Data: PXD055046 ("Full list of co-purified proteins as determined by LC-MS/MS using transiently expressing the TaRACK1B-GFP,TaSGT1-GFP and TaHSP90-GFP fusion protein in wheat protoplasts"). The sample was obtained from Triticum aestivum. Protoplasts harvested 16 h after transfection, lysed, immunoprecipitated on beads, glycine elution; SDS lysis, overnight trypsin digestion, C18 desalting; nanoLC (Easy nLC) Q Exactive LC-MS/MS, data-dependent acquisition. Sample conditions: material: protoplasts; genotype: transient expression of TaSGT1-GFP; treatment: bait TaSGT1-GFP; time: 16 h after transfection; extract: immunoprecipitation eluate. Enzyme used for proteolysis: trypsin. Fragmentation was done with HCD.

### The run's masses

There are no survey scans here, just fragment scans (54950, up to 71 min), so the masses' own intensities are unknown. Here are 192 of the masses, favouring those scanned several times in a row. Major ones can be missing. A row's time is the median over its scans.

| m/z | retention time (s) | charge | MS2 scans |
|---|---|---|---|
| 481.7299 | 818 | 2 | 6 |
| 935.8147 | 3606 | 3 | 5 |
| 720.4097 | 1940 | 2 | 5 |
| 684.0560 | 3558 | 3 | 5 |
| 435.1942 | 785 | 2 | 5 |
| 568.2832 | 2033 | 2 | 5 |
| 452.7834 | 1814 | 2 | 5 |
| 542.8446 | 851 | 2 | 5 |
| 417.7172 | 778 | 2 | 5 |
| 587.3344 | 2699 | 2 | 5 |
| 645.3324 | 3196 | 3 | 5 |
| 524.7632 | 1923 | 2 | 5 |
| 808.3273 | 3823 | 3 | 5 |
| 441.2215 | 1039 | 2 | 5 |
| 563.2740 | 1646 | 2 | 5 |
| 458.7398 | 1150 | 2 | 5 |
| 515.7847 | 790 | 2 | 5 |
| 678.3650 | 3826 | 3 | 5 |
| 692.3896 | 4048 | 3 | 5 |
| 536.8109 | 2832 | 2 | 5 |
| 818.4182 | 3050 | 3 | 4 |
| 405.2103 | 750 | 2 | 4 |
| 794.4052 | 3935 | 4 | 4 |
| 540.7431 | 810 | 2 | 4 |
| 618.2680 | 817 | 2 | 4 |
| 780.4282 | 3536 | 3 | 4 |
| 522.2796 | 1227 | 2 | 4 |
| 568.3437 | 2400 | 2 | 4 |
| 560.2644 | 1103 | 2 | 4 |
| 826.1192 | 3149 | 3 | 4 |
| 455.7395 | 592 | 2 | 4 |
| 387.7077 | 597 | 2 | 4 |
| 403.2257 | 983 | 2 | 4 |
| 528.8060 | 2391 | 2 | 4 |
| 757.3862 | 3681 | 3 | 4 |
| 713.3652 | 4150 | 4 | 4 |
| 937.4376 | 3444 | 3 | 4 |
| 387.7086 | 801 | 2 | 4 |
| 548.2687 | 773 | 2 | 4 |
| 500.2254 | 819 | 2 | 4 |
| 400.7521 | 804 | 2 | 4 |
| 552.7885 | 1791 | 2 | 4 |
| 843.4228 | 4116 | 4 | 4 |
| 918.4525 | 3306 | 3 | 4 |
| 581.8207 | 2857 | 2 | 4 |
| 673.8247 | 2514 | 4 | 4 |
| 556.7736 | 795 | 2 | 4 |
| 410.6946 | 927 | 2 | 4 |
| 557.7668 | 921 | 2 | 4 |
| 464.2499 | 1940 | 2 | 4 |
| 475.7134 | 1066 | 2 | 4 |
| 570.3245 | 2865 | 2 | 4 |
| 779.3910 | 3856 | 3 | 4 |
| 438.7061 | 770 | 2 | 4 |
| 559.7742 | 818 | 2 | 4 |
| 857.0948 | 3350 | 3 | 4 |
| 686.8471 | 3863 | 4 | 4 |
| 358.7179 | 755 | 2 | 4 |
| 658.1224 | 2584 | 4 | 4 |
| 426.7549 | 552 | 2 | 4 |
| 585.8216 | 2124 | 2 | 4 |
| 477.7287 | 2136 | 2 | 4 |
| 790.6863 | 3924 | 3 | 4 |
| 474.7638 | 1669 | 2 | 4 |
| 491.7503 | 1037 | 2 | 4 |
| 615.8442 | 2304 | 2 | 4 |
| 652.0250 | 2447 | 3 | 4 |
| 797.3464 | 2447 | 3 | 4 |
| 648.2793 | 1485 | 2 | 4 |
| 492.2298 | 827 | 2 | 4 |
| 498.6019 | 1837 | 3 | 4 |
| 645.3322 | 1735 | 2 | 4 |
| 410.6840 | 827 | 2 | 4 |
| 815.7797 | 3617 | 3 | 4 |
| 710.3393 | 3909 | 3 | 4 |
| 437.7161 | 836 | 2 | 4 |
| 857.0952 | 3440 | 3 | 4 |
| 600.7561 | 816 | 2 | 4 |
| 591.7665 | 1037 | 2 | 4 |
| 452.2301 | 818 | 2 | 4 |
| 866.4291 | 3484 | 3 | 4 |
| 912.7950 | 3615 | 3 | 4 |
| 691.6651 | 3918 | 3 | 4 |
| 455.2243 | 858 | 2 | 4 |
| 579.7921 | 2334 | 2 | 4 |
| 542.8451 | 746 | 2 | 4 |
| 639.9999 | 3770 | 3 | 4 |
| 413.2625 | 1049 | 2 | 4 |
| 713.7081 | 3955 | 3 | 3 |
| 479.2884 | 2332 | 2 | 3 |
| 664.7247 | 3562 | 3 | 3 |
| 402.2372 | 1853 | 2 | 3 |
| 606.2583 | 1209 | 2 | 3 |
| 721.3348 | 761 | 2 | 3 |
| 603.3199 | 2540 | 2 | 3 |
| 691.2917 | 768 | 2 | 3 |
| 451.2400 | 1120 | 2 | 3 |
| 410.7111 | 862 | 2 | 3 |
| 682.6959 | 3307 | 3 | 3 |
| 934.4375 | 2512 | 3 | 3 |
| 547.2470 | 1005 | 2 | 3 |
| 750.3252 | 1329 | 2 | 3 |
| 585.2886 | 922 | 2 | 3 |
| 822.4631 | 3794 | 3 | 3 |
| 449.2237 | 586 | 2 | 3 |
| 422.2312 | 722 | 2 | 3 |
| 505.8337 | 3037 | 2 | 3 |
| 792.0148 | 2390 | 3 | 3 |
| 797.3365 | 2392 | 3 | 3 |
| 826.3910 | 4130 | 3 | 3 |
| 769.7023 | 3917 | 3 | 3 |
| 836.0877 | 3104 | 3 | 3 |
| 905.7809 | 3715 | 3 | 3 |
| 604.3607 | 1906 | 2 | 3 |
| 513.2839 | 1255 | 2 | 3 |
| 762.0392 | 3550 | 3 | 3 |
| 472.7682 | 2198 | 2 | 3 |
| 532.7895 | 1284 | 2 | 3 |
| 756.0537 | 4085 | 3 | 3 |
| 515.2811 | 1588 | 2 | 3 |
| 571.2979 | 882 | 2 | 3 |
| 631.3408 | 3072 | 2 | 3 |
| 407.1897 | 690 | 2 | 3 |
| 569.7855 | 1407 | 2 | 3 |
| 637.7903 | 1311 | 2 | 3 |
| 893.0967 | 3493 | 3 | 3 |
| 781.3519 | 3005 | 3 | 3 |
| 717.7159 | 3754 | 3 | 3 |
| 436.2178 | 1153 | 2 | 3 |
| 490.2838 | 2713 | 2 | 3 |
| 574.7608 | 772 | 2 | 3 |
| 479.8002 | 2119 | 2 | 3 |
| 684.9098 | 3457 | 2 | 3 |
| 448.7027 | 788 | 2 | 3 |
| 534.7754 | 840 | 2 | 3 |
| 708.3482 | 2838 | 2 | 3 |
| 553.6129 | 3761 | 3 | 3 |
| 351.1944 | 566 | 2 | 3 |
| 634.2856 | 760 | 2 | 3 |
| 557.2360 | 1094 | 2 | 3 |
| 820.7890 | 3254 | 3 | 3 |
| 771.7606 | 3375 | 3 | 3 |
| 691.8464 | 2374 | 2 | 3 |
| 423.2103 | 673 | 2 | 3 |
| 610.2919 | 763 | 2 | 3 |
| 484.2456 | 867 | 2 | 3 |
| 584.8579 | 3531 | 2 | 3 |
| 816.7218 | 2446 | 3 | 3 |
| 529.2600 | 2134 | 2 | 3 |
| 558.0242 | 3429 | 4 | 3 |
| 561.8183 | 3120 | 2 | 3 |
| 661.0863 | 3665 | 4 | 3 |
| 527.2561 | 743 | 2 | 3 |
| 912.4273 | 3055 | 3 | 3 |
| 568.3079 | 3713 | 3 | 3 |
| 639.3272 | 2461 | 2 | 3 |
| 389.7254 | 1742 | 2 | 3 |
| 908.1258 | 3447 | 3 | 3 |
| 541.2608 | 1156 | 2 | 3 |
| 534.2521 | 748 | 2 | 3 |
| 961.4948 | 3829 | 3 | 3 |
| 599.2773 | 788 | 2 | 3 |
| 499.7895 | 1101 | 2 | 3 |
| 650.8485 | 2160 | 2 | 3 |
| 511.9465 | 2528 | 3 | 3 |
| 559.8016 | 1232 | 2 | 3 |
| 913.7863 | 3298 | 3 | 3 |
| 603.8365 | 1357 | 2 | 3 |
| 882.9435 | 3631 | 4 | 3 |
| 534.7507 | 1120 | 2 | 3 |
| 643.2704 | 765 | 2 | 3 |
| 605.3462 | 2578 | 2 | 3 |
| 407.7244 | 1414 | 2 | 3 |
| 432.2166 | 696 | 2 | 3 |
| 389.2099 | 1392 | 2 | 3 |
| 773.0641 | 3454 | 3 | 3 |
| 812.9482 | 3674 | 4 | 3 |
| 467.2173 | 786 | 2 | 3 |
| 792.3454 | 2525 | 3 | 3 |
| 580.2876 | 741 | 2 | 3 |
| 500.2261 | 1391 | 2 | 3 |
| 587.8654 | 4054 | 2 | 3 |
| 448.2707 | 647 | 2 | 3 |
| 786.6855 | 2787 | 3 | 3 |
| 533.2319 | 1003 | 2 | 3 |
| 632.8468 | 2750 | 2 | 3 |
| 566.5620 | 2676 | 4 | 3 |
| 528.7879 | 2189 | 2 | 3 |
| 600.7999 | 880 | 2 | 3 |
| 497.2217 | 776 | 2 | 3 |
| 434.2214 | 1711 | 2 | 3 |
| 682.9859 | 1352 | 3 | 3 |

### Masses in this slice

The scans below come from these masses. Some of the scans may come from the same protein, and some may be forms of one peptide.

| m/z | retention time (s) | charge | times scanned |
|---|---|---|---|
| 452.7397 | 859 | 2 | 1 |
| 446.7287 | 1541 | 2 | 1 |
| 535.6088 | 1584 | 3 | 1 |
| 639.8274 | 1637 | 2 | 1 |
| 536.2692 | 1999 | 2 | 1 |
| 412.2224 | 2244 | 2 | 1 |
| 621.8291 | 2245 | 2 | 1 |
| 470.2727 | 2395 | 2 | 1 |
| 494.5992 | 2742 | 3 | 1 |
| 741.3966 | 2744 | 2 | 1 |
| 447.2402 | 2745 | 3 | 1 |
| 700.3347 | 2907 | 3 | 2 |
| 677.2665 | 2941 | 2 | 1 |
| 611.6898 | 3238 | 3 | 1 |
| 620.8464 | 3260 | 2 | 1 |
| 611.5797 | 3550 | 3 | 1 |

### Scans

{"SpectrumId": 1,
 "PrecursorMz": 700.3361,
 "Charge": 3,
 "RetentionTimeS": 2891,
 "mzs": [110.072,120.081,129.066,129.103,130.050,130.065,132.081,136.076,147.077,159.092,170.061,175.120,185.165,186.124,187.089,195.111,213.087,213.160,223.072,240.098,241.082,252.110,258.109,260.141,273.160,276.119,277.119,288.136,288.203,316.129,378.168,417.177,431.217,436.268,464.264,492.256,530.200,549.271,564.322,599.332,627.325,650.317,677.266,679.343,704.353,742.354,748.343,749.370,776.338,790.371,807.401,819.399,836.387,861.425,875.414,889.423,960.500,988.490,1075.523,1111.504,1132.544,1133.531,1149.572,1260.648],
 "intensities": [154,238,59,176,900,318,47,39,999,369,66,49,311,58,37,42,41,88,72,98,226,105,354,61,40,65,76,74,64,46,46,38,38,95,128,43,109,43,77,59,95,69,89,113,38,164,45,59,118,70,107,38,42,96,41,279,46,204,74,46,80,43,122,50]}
Candidate: LVGGHYDFVSGKFETWEQ
Posterior probability: 0.99
Not ruled out: none
What each peak is: 110.072 (imm(H)); 120.081 (imm(F)); 129.066 (y1-H2O); 130.050 (y1-NH3); 136.076 (imm(Y)); 147.077 (y1); 159.092 (imm(W)); 185.165 (a2); 186.124 (int. GK); 213.160 (b2); 252.110 (int. GGH); 258.109 (y2-H2O); 260.141 (int. TW-CO); 276.119 (y2); 277.119 (int. FE); 288.136 (int. TW); 316.129 (int. WE); 378.168 (int. FET); 417.177 (int. ETW); 436.268 (a5); 464.264 (b5); 599.332 (a6); 627.325 (b6); 704.353 (b13^2); 742.354 (b7); 819.399 (b15^2); 861.425 (a8); 889.423 (b8); 960.500 (a9); 988.490 (b9); 1075.523 (b10); 1111.504 (y9); 1132.544 (b11); 1260.648 (b12)

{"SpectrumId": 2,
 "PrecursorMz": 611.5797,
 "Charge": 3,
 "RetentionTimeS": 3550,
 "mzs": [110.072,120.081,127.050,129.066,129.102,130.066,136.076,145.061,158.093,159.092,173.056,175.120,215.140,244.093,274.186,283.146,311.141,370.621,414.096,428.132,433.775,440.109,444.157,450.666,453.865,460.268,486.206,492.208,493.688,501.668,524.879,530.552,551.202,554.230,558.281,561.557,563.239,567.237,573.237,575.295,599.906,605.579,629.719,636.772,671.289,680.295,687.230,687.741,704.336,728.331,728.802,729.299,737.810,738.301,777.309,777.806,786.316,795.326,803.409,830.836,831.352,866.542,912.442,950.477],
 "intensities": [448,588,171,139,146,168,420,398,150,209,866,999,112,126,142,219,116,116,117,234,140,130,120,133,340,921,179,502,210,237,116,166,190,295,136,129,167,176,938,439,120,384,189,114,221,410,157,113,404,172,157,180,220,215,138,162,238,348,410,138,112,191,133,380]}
Candidate: no confident match

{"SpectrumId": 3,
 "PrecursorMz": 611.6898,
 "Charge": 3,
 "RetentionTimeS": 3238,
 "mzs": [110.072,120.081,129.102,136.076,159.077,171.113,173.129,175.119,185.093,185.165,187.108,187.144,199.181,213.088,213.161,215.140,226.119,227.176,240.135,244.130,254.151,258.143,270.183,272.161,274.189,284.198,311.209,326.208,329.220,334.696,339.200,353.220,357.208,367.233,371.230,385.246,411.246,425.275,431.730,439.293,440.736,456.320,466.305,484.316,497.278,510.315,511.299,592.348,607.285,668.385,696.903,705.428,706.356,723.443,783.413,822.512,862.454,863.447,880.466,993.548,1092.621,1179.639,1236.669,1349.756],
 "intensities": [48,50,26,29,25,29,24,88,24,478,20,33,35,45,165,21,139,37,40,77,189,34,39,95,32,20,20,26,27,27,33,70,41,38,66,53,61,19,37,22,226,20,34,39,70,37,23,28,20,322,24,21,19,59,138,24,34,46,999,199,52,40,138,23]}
Candidate: VIGTLLGSVLPDGTVHVR
Posterior probability: 0.99
Not ruled out: none
What each peak is: 110.072 (imm(H)); 159.077 (int. GT); 171.113 (int. IG); 175.119 (y1); 185.093 (int. PD-CO); 185.165 (a2); 187.108 (int. SV); 187.144 (int. TL-CO); 199.181 (int. LL-CO); 213.088 (int. PD); 213.161 (b2); 215.140 (int. TL); 226.119 (int. GSV-H2O); 227.176 (int. LL); 240.135 (int. LGS-H2O); 244.130 (int. GSV); 254.151 (int. IGT-H2O); 258.143 (int. LGS); 270.183 (b3); 272.161 (int. IGT); 274.189 (y2); 284.198 (int. LLG); 334.696 (y6^2); 353.220 (b4-H2O); 371.230 (b4); 385.246 (int. IGTL); 411.246 (y3); 431.730 (y8-H2O^2); 440.736 (y8^2); 456.320 (a5); 466.305 (b5-H2O); 484.316 (b5); 497.278 (y9^2); 510.315 (y4); 607.285 (int. PDGTVH); 668.385 (y6); 723.443 (b8-H2O); 783.413 (y7); 822.512 (b9-H2O); 862.454 (y8-H2O); 863.447 (y8-NH3); 880.466 (y8); 993.548 (y9); 1092.621 (y10); 1236.669 (y12); 1349.756 (y13)

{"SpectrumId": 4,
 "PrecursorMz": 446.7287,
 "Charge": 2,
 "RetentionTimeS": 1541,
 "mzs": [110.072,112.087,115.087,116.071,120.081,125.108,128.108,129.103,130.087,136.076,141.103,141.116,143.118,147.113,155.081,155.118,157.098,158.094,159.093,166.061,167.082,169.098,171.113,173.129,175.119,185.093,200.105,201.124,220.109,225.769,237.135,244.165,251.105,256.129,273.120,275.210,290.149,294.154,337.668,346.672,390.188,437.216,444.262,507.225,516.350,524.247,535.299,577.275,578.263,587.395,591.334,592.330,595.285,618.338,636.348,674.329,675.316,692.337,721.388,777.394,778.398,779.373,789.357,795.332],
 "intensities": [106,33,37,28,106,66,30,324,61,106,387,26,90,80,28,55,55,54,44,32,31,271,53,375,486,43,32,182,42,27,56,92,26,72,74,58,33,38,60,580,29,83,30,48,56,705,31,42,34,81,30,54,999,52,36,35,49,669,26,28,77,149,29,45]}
Candidate: LSPASFDR
Posterior probability: 0.99
Not ruled out: none
What each peak is: 112.087 (imm(R-NH3)); 120.081 (imm(F)); 141.103 (int. PA-CO); 157.098 (int. SP-CO); 158.094 (y1-NH3); 167.082 (int. SP-H2O); 169.098 (int. PA); 173.129 (a2); 175.119 (y1); 185.093 (int. SP); 201.124 (b2); 256.129 (int. SPA); 273.120 (y2-NH3); 290.149 (y2); 337.668 (y6-H2O^2); 346.672 (y6^2); 390.188 (y7^2); 437.216 (y3); 507.225 (y4-NH3); 524.247 (y4); 577.275 (y5-H2O); 578.263 (y5-NH3); 595.285 (y5); 674.329 (y6-H2O); 675.316 (y6-NH3); 692.337 (y6); 779.373 (y7)

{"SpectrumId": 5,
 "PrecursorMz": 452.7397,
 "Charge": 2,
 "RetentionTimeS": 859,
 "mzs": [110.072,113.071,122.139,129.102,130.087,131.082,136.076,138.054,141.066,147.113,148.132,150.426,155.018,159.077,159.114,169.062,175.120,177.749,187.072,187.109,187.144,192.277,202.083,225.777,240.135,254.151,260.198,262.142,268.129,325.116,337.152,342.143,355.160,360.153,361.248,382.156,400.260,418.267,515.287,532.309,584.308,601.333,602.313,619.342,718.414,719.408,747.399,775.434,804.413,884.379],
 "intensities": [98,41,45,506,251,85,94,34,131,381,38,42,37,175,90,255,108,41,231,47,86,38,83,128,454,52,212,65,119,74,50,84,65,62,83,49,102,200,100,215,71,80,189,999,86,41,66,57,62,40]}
Candidate: EGVSNGTLK
Posterior probability: 0.99
Not ruled out: none
What each peak is: 129.102 (y1-H2O); 130.087 (y1-NH3); 147.113 (y1); 159.077 (a2); 159.114 (int. VS-CO); 169.062 (b2-H2O); 187.072 (b2); 187.109 (int. VS); 202.083 (int. SN); 260.198 (y2); 268.129 (b3-H2O); 355.160 (b4-H2O); 360.153 (int. SNGT); 361.248 (y3); 400.260 (y4-H2O); 418.267 (y4); 515.287 (y5-NH3); 532.309 (y5); 601.333 (y6-H2O); 602.313 (y6-NH3); 619.342 (y6); 718.414 (y7); 775.434 (y8)

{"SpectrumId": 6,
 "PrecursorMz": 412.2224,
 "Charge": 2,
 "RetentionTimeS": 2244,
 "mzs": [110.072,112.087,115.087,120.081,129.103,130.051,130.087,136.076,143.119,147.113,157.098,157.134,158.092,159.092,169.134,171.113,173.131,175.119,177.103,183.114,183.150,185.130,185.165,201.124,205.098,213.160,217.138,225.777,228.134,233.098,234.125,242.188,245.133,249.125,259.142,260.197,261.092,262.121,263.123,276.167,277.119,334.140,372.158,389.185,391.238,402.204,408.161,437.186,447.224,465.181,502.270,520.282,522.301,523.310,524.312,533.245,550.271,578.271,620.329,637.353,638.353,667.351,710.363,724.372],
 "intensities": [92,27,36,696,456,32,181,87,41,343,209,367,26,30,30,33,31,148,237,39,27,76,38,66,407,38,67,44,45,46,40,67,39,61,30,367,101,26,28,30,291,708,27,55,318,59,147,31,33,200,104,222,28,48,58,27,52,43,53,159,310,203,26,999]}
Candidate: VGFEMLK
Posterior probability: 0.98
Not ruled out: none
What each peak is: 120.081 (imm(F)); 129.103 (a2); 130.087 (y1-NH3); 147.113 (y1); 157.098 (b2); 177.103 (int. GF-CO); 205.098 (int. GF); 217.138 (int. ML-CO); 233.098 (int. EM-CO); 242.188 (y2-H2O); 245.133 (int. ML); 249.125 (int. FE-CO); 260.197 (y2); 261.092 (int. EM); 277.119 (int. FE); 334.140 (int. GFE); 391.238 (y3); 408.161 (int. FEM); 465.181 (int. GFEM); 502.270 (y4-H2O); 520.282 (y4); 667.351 (y5); 724.372 (y6)

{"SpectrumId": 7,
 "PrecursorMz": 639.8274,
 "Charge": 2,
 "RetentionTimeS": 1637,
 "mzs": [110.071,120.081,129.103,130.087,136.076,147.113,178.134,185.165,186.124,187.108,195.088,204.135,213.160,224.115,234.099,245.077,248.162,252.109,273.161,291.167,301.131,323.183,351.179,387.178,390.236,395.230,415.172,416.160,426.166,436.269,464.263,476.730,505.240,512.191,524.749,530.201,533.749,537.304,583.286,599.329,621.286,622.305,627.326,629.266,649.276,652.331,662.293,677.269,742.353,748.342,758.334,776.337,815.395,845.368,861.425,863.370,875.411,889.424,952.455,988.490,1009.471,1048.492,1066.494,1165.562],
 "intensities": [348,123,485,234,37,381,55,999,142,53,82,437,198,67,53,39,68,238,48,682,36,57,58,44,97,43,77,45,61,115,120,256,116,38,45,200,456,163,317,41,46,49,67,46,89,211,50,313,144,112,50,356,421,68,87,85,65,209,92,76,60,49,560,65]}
Compared with scan 1, the neutral mass is about 820.35 Da lighter. Shared peaks include that scan's b2, b5, b6, b7, b8 and b9.
Candidate: LVGGHYDFVSGK
Posterior probability: 0.99
Not ruled out: none
What each peak is: 110.071 (imm(H)); 120.081 (imm(F)); 129.103 (y1-H2O); 130.087 (y1-NH3); 136.076 (imm(Y)); 147.113 (y1); 185.165 (a2); 186.124 (y2-H2O); 187.108 (y2-NH3); 195.088 (int. GH); 204.135 (y2); 213.160 (b2); 252.109 (int. GGH); 291.167 (y3); 301.131 (int. HY); 351.179 (int. VGGH); 390.236 (y4); 415.172 (int. GGHY); 416.160 (int. HYD); 426.166 (int. YDF); 436.269 (a5); 464.263 (b5); 476.730 (y8^2); 505.240 (y9^2); 524.749 (y10-H2O^2); 533.749 (y10^2); 537.304 (y5); 583.286 (y11^2); 599.329 (a6); 627.326 (b6); 652.331 (y6); 742.353 (b7); 815.395 (y7); 861.425 (a8); 889.424 (b8); 952.455 (y8); 988.490 (b9); 1009.471 (y9); 1048.492 (y10-H2O); 1066.494 (y10); 1165.562 (y11)

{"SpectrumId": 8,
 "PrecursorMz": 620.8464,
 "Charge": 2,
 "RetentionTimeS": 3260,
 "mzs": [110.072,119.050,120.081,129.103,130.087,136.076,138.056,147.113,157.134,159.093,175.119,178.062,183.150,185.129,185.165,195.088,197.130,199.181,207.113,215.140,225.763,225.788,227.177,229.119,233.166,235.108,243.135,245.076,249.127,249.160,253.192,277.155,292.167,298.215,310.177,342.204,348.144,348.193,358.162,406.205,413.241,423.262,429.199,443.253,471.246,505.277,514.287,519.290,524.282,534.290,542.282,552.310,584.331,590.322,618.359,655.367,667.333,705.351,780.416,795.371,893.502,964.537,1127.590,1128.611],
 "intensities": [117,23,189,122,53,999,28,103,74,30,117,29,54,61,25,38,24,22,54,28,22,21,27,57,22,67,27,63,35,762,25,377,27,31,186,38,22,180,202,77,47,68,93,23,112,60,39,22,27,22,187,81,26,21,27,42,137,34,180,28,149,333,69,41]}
Candidate: LYALIDEIYK
Posterior probability: 0.99
Not ruled out: none
What each peak is: 129.103 (y1-H2O); 130.087 (y1-NH3); 136.076 (imm(Y)); 147.113 (y1); 157.134 (int. AL-CO); 185.129 (int. AL); 199.181 (int. LI-CO); 207.113 (int. YA-CO); 215.140 (int. EI-CO); 227.177 (int. LI); 229.119 (int. ID); 235.108 (int. YA); 243.135 (int. EI); 245.076 (int. DE); 249.160 (a2); 277.155 (b2); 292.167 (y2-H2O); 298.215 (int. ALI); 310.177 (y2); 342.204 (int. LID); 348.193 (b3); 358.162 (int. IDE); 413.241 (int. ALID); 423.262 (y3); 471.246 (int. LIDE); 534.290 (y4-H2O); 552.310 (y4); 667.333 (y5); 780.416 (y6); 893.502 (y7); 964.537 (y8)

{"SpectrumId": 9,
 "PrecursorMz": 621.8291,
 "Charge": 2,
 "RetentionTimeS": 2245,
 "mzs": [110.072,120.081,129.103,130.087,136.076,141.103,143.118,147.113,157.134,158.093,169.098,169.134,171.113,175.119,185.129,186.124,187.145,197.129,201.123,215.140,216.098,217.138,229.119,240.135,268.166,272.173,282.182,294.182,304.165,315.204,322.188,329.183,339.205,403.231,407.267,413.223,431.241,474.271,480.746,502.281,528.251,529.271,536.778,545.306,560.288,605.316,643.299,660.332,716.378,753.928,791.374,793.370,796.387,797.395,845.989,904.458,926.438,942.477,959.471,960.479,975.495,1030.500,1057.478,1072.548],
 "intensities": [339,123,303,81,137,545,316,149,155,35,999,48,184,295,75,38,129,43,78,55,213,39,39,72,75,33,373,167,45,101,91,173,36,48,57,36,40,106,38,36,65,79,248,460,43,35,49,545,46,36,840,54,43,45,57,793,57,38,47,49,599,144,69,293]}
Candidate: VAPALMDAAVER
Posterior probability: 0.99
Not ruled out: none
What each peak is: 141.103 (int. AP-CO); 143.118 (a2); 157.134 (int. AL-CO); 158.093 (y1-NH3); 169.098 (int. AP); 171.113 (b2); 175.119 (y1); 185.129 (int. AL); 201.123 (int. VE-CO); 229.119 (int. VE); 240.135 (int. APA); 268.166 (b3); 282.182 (int. PAL); 304.165 (y2); 339.205 (b4); 403.231 (y3); 413.223 (int. PALM); 474.271 (y4); 528.251 (int. PALMD); 536.778 (y10^2); 545.306 (y5); 660.332 (y6); 791.374 (y7); 904.458 (y8); 975.495 (y9); 1072.548 (y10)

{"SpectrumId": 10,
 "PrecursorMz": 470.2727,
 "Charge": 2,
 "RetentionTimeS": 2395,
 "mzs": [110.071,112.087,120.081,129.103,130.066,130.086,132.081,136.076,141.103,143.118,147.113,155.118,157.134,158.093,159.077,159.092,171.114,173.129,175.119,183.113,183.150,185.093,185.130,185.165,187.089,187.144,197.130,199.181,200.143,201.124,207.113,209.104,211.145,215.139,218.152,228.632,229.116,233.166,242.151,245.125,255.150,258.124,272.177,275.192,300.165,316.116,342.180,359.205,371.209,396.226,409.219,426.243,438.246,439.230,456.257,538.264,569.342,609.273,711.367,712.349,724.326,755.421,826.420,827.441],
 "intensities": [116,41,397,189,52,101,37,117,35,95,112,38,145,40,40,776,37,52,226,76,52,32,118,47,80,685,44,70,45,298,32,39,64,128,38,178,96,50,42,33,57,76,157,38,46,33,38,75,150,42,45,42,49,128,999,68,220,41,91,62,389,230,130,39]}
Candidate: LAWLPPSR
Posterior probability: 0.99
Not ruled out: none
What each peak is: 112.087 (imm(R-NH3)); 157.134 (a2); 158.093 (y1-NH3); 159.092 (imm(W)); 175.119 (y1); 183.150 (int. LP-CO); 185.093 (int. PS); 185.130 (b2); 211.145 (int. LP); 228.632 (y4^2); 245.125 (y2-NH3); 258.124 (int. AW); 342.180 (y3-NH3); 359.205 (y3); 371.209 (b3); 438.246 (y4-H2O); 439.230 (y4-NH3); 456.257 (y4); 569.342 (y5); 755.421 (y6)

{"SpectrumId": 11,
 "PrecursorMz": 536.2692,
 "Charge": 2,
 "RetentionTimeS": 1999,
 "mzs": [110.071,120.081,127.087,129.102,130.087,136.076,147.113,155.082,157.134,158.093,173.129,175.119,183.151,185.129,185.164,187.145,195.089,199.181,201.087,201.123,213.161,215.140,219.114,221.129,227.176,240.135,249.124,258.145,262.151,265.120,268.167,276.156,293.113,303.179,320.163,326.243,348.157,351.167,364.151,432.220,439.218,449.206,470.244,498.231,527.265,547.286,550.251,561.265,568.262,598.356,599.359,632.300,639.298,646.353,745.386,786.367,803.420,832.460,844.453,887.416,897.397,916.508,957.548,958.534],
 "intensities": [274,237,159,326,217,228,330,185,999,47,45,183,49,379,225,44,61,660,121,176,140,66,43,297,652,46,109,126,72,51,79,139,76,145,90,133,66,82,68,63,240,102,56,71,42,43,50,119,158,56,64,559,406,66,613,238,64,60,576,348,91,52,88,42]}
Candidate: ALTFAEYEK
Posterior probability: 0.99
Not ruled out: none
What each peak is: 120.081 (imm(F)); 129.102 (y1-H2O); 130.087 (y1-NH3); 136.076 (imm(Y)); 147.113 (y1); 157.134 (a2); 185.129 (b2); 258.145 (y2-H2O); 268.167 (b3-H2O); 276.156 (y2); 320.163 (int. TFA); 348.157 (int. FAE); 364.151 (int. AEY); 439.218 (y3); 449.206 (int. TFAE); 527.265 (precursor-H2O^2); 550.251 (y4-H2O); 568.262 (y4); 639.298 (y5); 786.367 (y6); 887.416 (y7)

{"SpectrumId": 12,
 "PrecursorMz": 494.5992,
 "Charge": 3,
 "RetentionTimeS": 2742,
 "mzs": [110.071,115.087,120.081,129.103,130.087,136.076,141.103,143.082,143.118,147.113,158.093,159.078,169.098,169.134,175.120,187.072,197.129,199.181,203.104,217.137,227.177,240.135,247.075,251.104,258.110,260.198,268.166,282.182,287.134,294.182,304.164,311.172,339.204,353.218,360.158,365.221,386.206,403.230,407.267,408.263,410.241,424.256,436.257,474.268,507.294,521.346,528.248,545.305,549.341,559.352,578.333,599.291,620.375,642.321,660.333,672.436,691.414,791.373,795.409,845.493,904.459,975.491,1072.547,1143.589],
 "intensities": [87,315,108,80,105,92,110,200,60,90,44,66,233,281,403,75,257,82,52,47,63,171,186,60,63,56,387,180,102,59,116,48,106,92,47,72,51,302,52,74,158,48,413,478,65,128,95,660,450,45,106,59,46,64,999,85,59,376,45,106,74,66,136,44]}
Relative to scan 9, the neutral mass is about 239.13 Da heavier. Shared peaks include that scan's y3, y4, y5, y6, y7, y8, y9 and y10. Moved by the same mass: that scan's b2 to 410.241 (b5 here), b3 to 507.294 (b6 here), b4 to 578.333 (b7 here).
Candidate: AAPVAPALMDAAVER
Posterior probability: 0.99
Not ruled out: none
What each peak is: 115.087 (a2); 141.103 (int. AP-CO); 143.082 (b2); 158.093 (y1-NH3); 159.078 (int. DA-CO); 169.098 (int. AP); 169.134 (int. PV-CO); 175.120 (y1); 187.072 (int. DA); 197.129 (int. PV); 240.135 (b3); 247.075 (int. MD); 258.110 (int. DAA); 268.166 (int. APV); 282.182 (int. PAL); 287.134 (y2-NH3); 304.164 (y2); 339.204 (b4); 353.218 (int. APAL); 360.158 (int. LMD); 365.221 (int. PVAP); 386.206 (y3-NH3); 403.230 (y3); 410.241 (b5); 436.257 (int. PVAPA); 474.268 (y4); 507.294 (b6); 528.248 (int. PALMD); 545.305 (y5); 549.341 (int. PVAPAL); 578.333 (b7); 599.291 (int. PALMDA); 642.321 (y6-H2O); 660.333 (y6); 691.414 (b8); 791.373 (y7); 904.459 (y8); 975.491 (y9); 1072.547 (y10); 1143.589 (y11)

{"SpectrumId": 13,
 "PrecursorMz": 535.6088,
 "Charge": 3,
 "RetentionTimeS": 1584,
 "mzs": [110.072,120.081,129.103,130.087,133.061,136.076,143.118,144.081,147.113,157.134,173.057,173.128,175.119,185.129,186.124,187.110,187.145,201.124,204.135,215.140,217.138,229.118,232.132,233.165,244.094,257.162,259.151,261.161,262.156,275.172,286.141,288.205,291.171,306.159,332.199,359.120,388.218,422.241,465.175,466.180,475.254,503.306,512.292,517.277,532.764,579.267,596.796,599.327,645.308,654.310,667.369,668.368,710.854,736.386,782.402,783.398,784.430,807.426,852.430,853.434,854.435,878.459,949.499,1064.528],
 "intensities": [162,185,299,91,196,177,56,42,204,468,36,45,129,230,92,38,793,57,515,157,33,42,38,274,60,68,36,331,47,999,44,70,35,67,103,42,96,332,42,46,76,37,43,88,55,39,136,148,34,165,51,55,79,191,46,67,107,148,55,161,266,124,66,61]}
Candidate: ALLDGADAAAHSHLSR
Posterior probability: 0.99
Not ruled out: none
What each peak is: 110.072 (imm(H)); 157.134 (a2); 175.119 (y1); 185.129 (b2); 244.094 (int. DGA); 262.156 (y2); 286.141 (int. LDG); 359.120 (int. DGAD); 475.254 (y9^2); 512.292 (y4); 532.764 (y10^2); 596.796 (y12^2); 599.327 (y5); 645.308 (y13-H2O^2); 654.310 (y13^2); 710.854 (y14^2); 736.386 (y6); 807.426 (y7); 878.459 (y8); 949.499 (y9); 1064.528 (y10)

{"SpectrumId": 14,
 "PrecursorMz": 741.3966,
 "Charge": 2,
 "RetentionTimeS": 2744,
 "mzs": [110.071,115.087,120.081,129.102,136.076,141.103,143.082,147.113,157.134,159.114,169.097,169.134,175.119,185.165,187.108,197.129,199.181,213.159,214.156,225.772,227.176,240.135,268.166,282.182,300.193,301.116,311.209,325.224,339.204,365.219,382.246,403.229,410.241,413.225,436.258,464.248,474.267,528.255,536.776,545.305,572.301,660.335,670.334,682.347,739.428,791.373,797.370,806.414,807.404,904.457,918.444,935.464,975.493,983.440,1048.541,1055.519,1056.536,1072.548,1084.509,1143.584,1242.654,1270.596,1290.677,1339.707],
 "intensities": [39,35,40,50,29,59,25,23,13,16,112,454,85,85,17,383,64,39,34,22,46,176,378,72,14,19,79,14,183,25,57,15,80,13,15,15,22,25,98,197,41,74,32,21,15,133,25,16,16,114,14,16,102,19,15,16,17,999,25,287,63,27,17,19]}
The same neutral mass as scan 12, in a different charge state and at about the same time. Shared peaks include that scan's y4, y5, y6, y7, y8, y9, y10 and y11.
Candidate: AAPVAPALMDAAVER
Posterior probability: 0.99
Not ruled out: none
What each peak is: 115.087 (a2); 141.103 (int. AP-CO); 143.082 (b2); 169.097 (int. AP); 169.134 (int. PV-CO); 175.119 (y1); 197.129 (int. PV); 240.135 (b3); 268.166 (int. APV); 282.182 (int. PAL); 311.209 (a4); 339.204 (b4); 365.219 (int. PVAP); 382.246 (a5); 403.229 (y3); 410.241 (b5); 413.225 (int. PALM); 436.258 (int. PVAPA); 474.267 (y4); 536.776 (y10^2); 545.305 (y5); 572.301 (y11^2); 660.335 (y6); 791.373 (y7); 904.457 (y8); 975.493 (y9); 1055.519 (y10-NH3); 1072.548 (y10); 1143.584 (y11); 1242.654 (y12); 1339.707 (y13)

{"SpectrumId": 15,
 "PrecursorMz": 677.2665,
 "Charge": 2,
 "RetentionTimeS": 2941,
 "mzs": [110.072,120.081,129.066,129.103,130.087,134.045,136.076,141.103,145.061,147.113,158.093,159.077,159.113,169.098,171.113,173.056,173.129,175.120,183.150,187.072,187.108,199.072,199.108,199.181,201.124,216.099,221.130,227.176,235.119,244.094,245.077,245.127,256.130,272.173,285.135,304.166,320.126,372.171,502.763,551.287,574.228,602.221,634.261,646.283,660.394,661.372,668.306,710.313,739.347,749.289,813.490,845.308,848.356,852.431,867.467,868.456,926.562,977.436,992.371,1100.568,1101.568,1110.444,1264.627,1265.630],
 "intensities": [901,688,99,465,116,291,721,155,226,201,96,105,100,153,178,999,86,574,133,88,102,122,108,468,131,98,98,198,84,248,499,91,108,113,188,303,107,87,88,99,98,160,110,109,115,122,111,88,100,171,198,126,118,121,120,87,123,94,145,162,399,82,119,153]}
Candidate: DGADDSFHFVED
Posterior probability: 0.99
Not ruled out: none
What each peak is: 110.072 (imm(H)); 120.081 (imm(F)); 134.045 (y1); 145.061 (a2); 173.056 (b2); 216.099 (a3); 244.094 (b3); 245.077 (y2-H2O); 646.283 (y5); 845.308 (b8); 992.371 (b9); 1110.444 (y9)

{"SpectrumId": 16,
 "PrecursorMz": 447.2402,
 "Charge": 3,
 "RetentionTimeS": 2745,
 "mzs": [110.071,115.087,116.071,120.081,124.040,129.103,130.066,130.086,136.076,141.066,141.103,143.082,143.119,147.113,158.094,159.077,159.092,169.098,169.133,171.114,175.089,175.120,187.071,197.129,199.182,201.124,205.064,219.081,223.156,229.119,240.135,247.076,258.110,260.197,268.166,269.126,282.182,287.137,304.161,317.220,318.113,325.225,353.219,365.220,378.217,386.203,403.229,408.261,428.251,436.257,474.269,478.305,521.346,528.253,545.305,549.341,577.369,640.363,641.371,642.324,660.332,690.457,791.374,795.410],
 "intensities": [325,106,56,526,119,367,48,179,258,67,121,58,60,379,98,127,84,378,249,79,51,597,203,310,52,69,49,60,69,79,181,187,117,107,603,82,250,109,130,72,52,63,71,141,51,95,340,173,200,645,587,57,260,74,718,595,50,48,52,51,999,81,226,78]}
Compared with scan 9, the neutral mass is about 97.06 Da heavier. The peaks in common include that scan's y1, y2, y3, y4, y5, y6 and y7. Shifted by that mass: scan 9's b2 to 268.166 (b3 here), b3 to 365.220 (b4 here), b4 to 436.257 (b5 here).
Candidate: PVAPALMDAAVER
Posterior probability: 0.99
Not ruled out: none
What each peak is: 115.087 (int. AA-CO); 141.103 (int. AP-CO); 143.082 (int. AA); 143.119 (int. VA-CO); 158.094 (y1-NH3); 159.077 (int. DA-CO); 169.098 (int. AP); 169.133 (a2); 171.114 (int. VA); 175.120 (y1); 187.071 (int. DA); 197.129 (b2); 201.124 (int. VE-CO); 219.081 (int. MD-CO); 229.119 (int. VE); 240.135 (int. APA); 247.076 (int. MD); 258.110 (int. DAA); 268.166 (b3); 282.182 (int. PAL); 287.137 (y2-NH3); 304.161 (y2); 318.113 (int. MDA); 353.219 (int. APAL); 365.220 (b4); 386.203 (y3-NH3); 403.229 (y3); 408.261 (a5); 436.257 (b5); 474.269 (y4); 521.346 (a6); 528.253 (int. PALMD); 545.305 (y5); 549.341 (b6); 642.324 (y6-H2O); 660.332 (y6); 791.374 (y7); 795.410 (b8)

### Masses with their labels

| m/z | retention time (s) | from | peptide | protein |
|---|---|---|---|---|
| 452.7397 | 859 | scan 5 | EGVSNGTLK | Carbonic anhydrase (A0A9R1F6H0) |
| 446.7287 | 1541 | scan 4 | LSPASFDR | Eukaryotic translation initiation factor 3 subunit F (A0A3B6NM42) |
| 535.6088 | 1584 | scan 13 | ALLDGADAAAHSHLSR | NAD(+) diphosphatase (A0A9R1MFU5) |
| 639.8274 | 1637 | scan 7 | LVGGHYDFVSGK | Carbonic anhydrase (A0A9R1F6H0) |
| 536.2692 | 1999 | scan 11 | ALTFAEYEK | NAD(+) diphosphatase (A0A9R1MFU5) |
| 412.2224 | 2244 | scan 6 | VGFEMLK | Eukaryotic translation initiation factor 3 subunit F (A0A3B6NM42) |
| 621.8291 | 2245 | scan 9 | VAPALMDAAVER | Carbonic anhydrase (A0A9R1F6H0) |
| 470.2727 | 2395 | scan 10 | LAWLPPSR | NAD(+) diphosphatase (A0A9R1MFU5) |
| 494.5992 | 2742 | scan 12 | AAPVAPALMDAAVER | Carbonic anhydrase (A0A9R1F6H0) |
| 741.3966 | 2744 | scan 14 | AAPVAPALMDAAVER | Carbonic anhydrase (A0A9R1F6H0) |
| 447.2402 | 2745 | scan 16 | PVAPALMDAAVER | Carbonic anhydrase (A0A9R1F6H0) |
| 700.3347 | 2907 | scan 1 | LVGGHYDFVSGKFETWEQ | Carbonic anhydrase (A0A9R1F6H0) |
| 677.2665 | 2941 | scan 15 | DGADDSFHFVED | Carbonic anhydrase (A0A9R1F6H0) |
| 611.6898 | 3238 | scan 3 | VIGTLLGSVLPDGTVHVR | Eukaryotic translation initiation factor 3 subunit F (A0A3B6NM42) |
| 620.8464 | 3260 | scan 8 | LYALIDEIYK | Eukaryotic translation initiation factor 3 subunit F (A0A3B6NM42) |
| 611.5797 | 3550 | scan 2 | unknown | - |

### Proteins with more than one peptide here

- Scans 1, 5, 7, 9, 12, 14, 15 and 16: 7 peptides of Carbonic anhydrase (CFC21_035559, A0A9R1F6H0). These scans cover residues 50-64, 174-185 and 233-259 of its 259 residues.
- Scans 3, 4, 6 and 8: 4 peptides of Eukaryotic translation initiation factor 3 subunit F (LOC123132023, A0A3B6NM42). These scans cover residues 51-68, 183-189, 210-219 and 249-256 of its 292 residues.
- Scans 10, 11 and 13: 3 peptides of NAD(+) diphosphatase (CFC21_107273, A0A9R1MFU5). These scans cover residues 78-93, 129-136 and 370-378 of its 445 residues.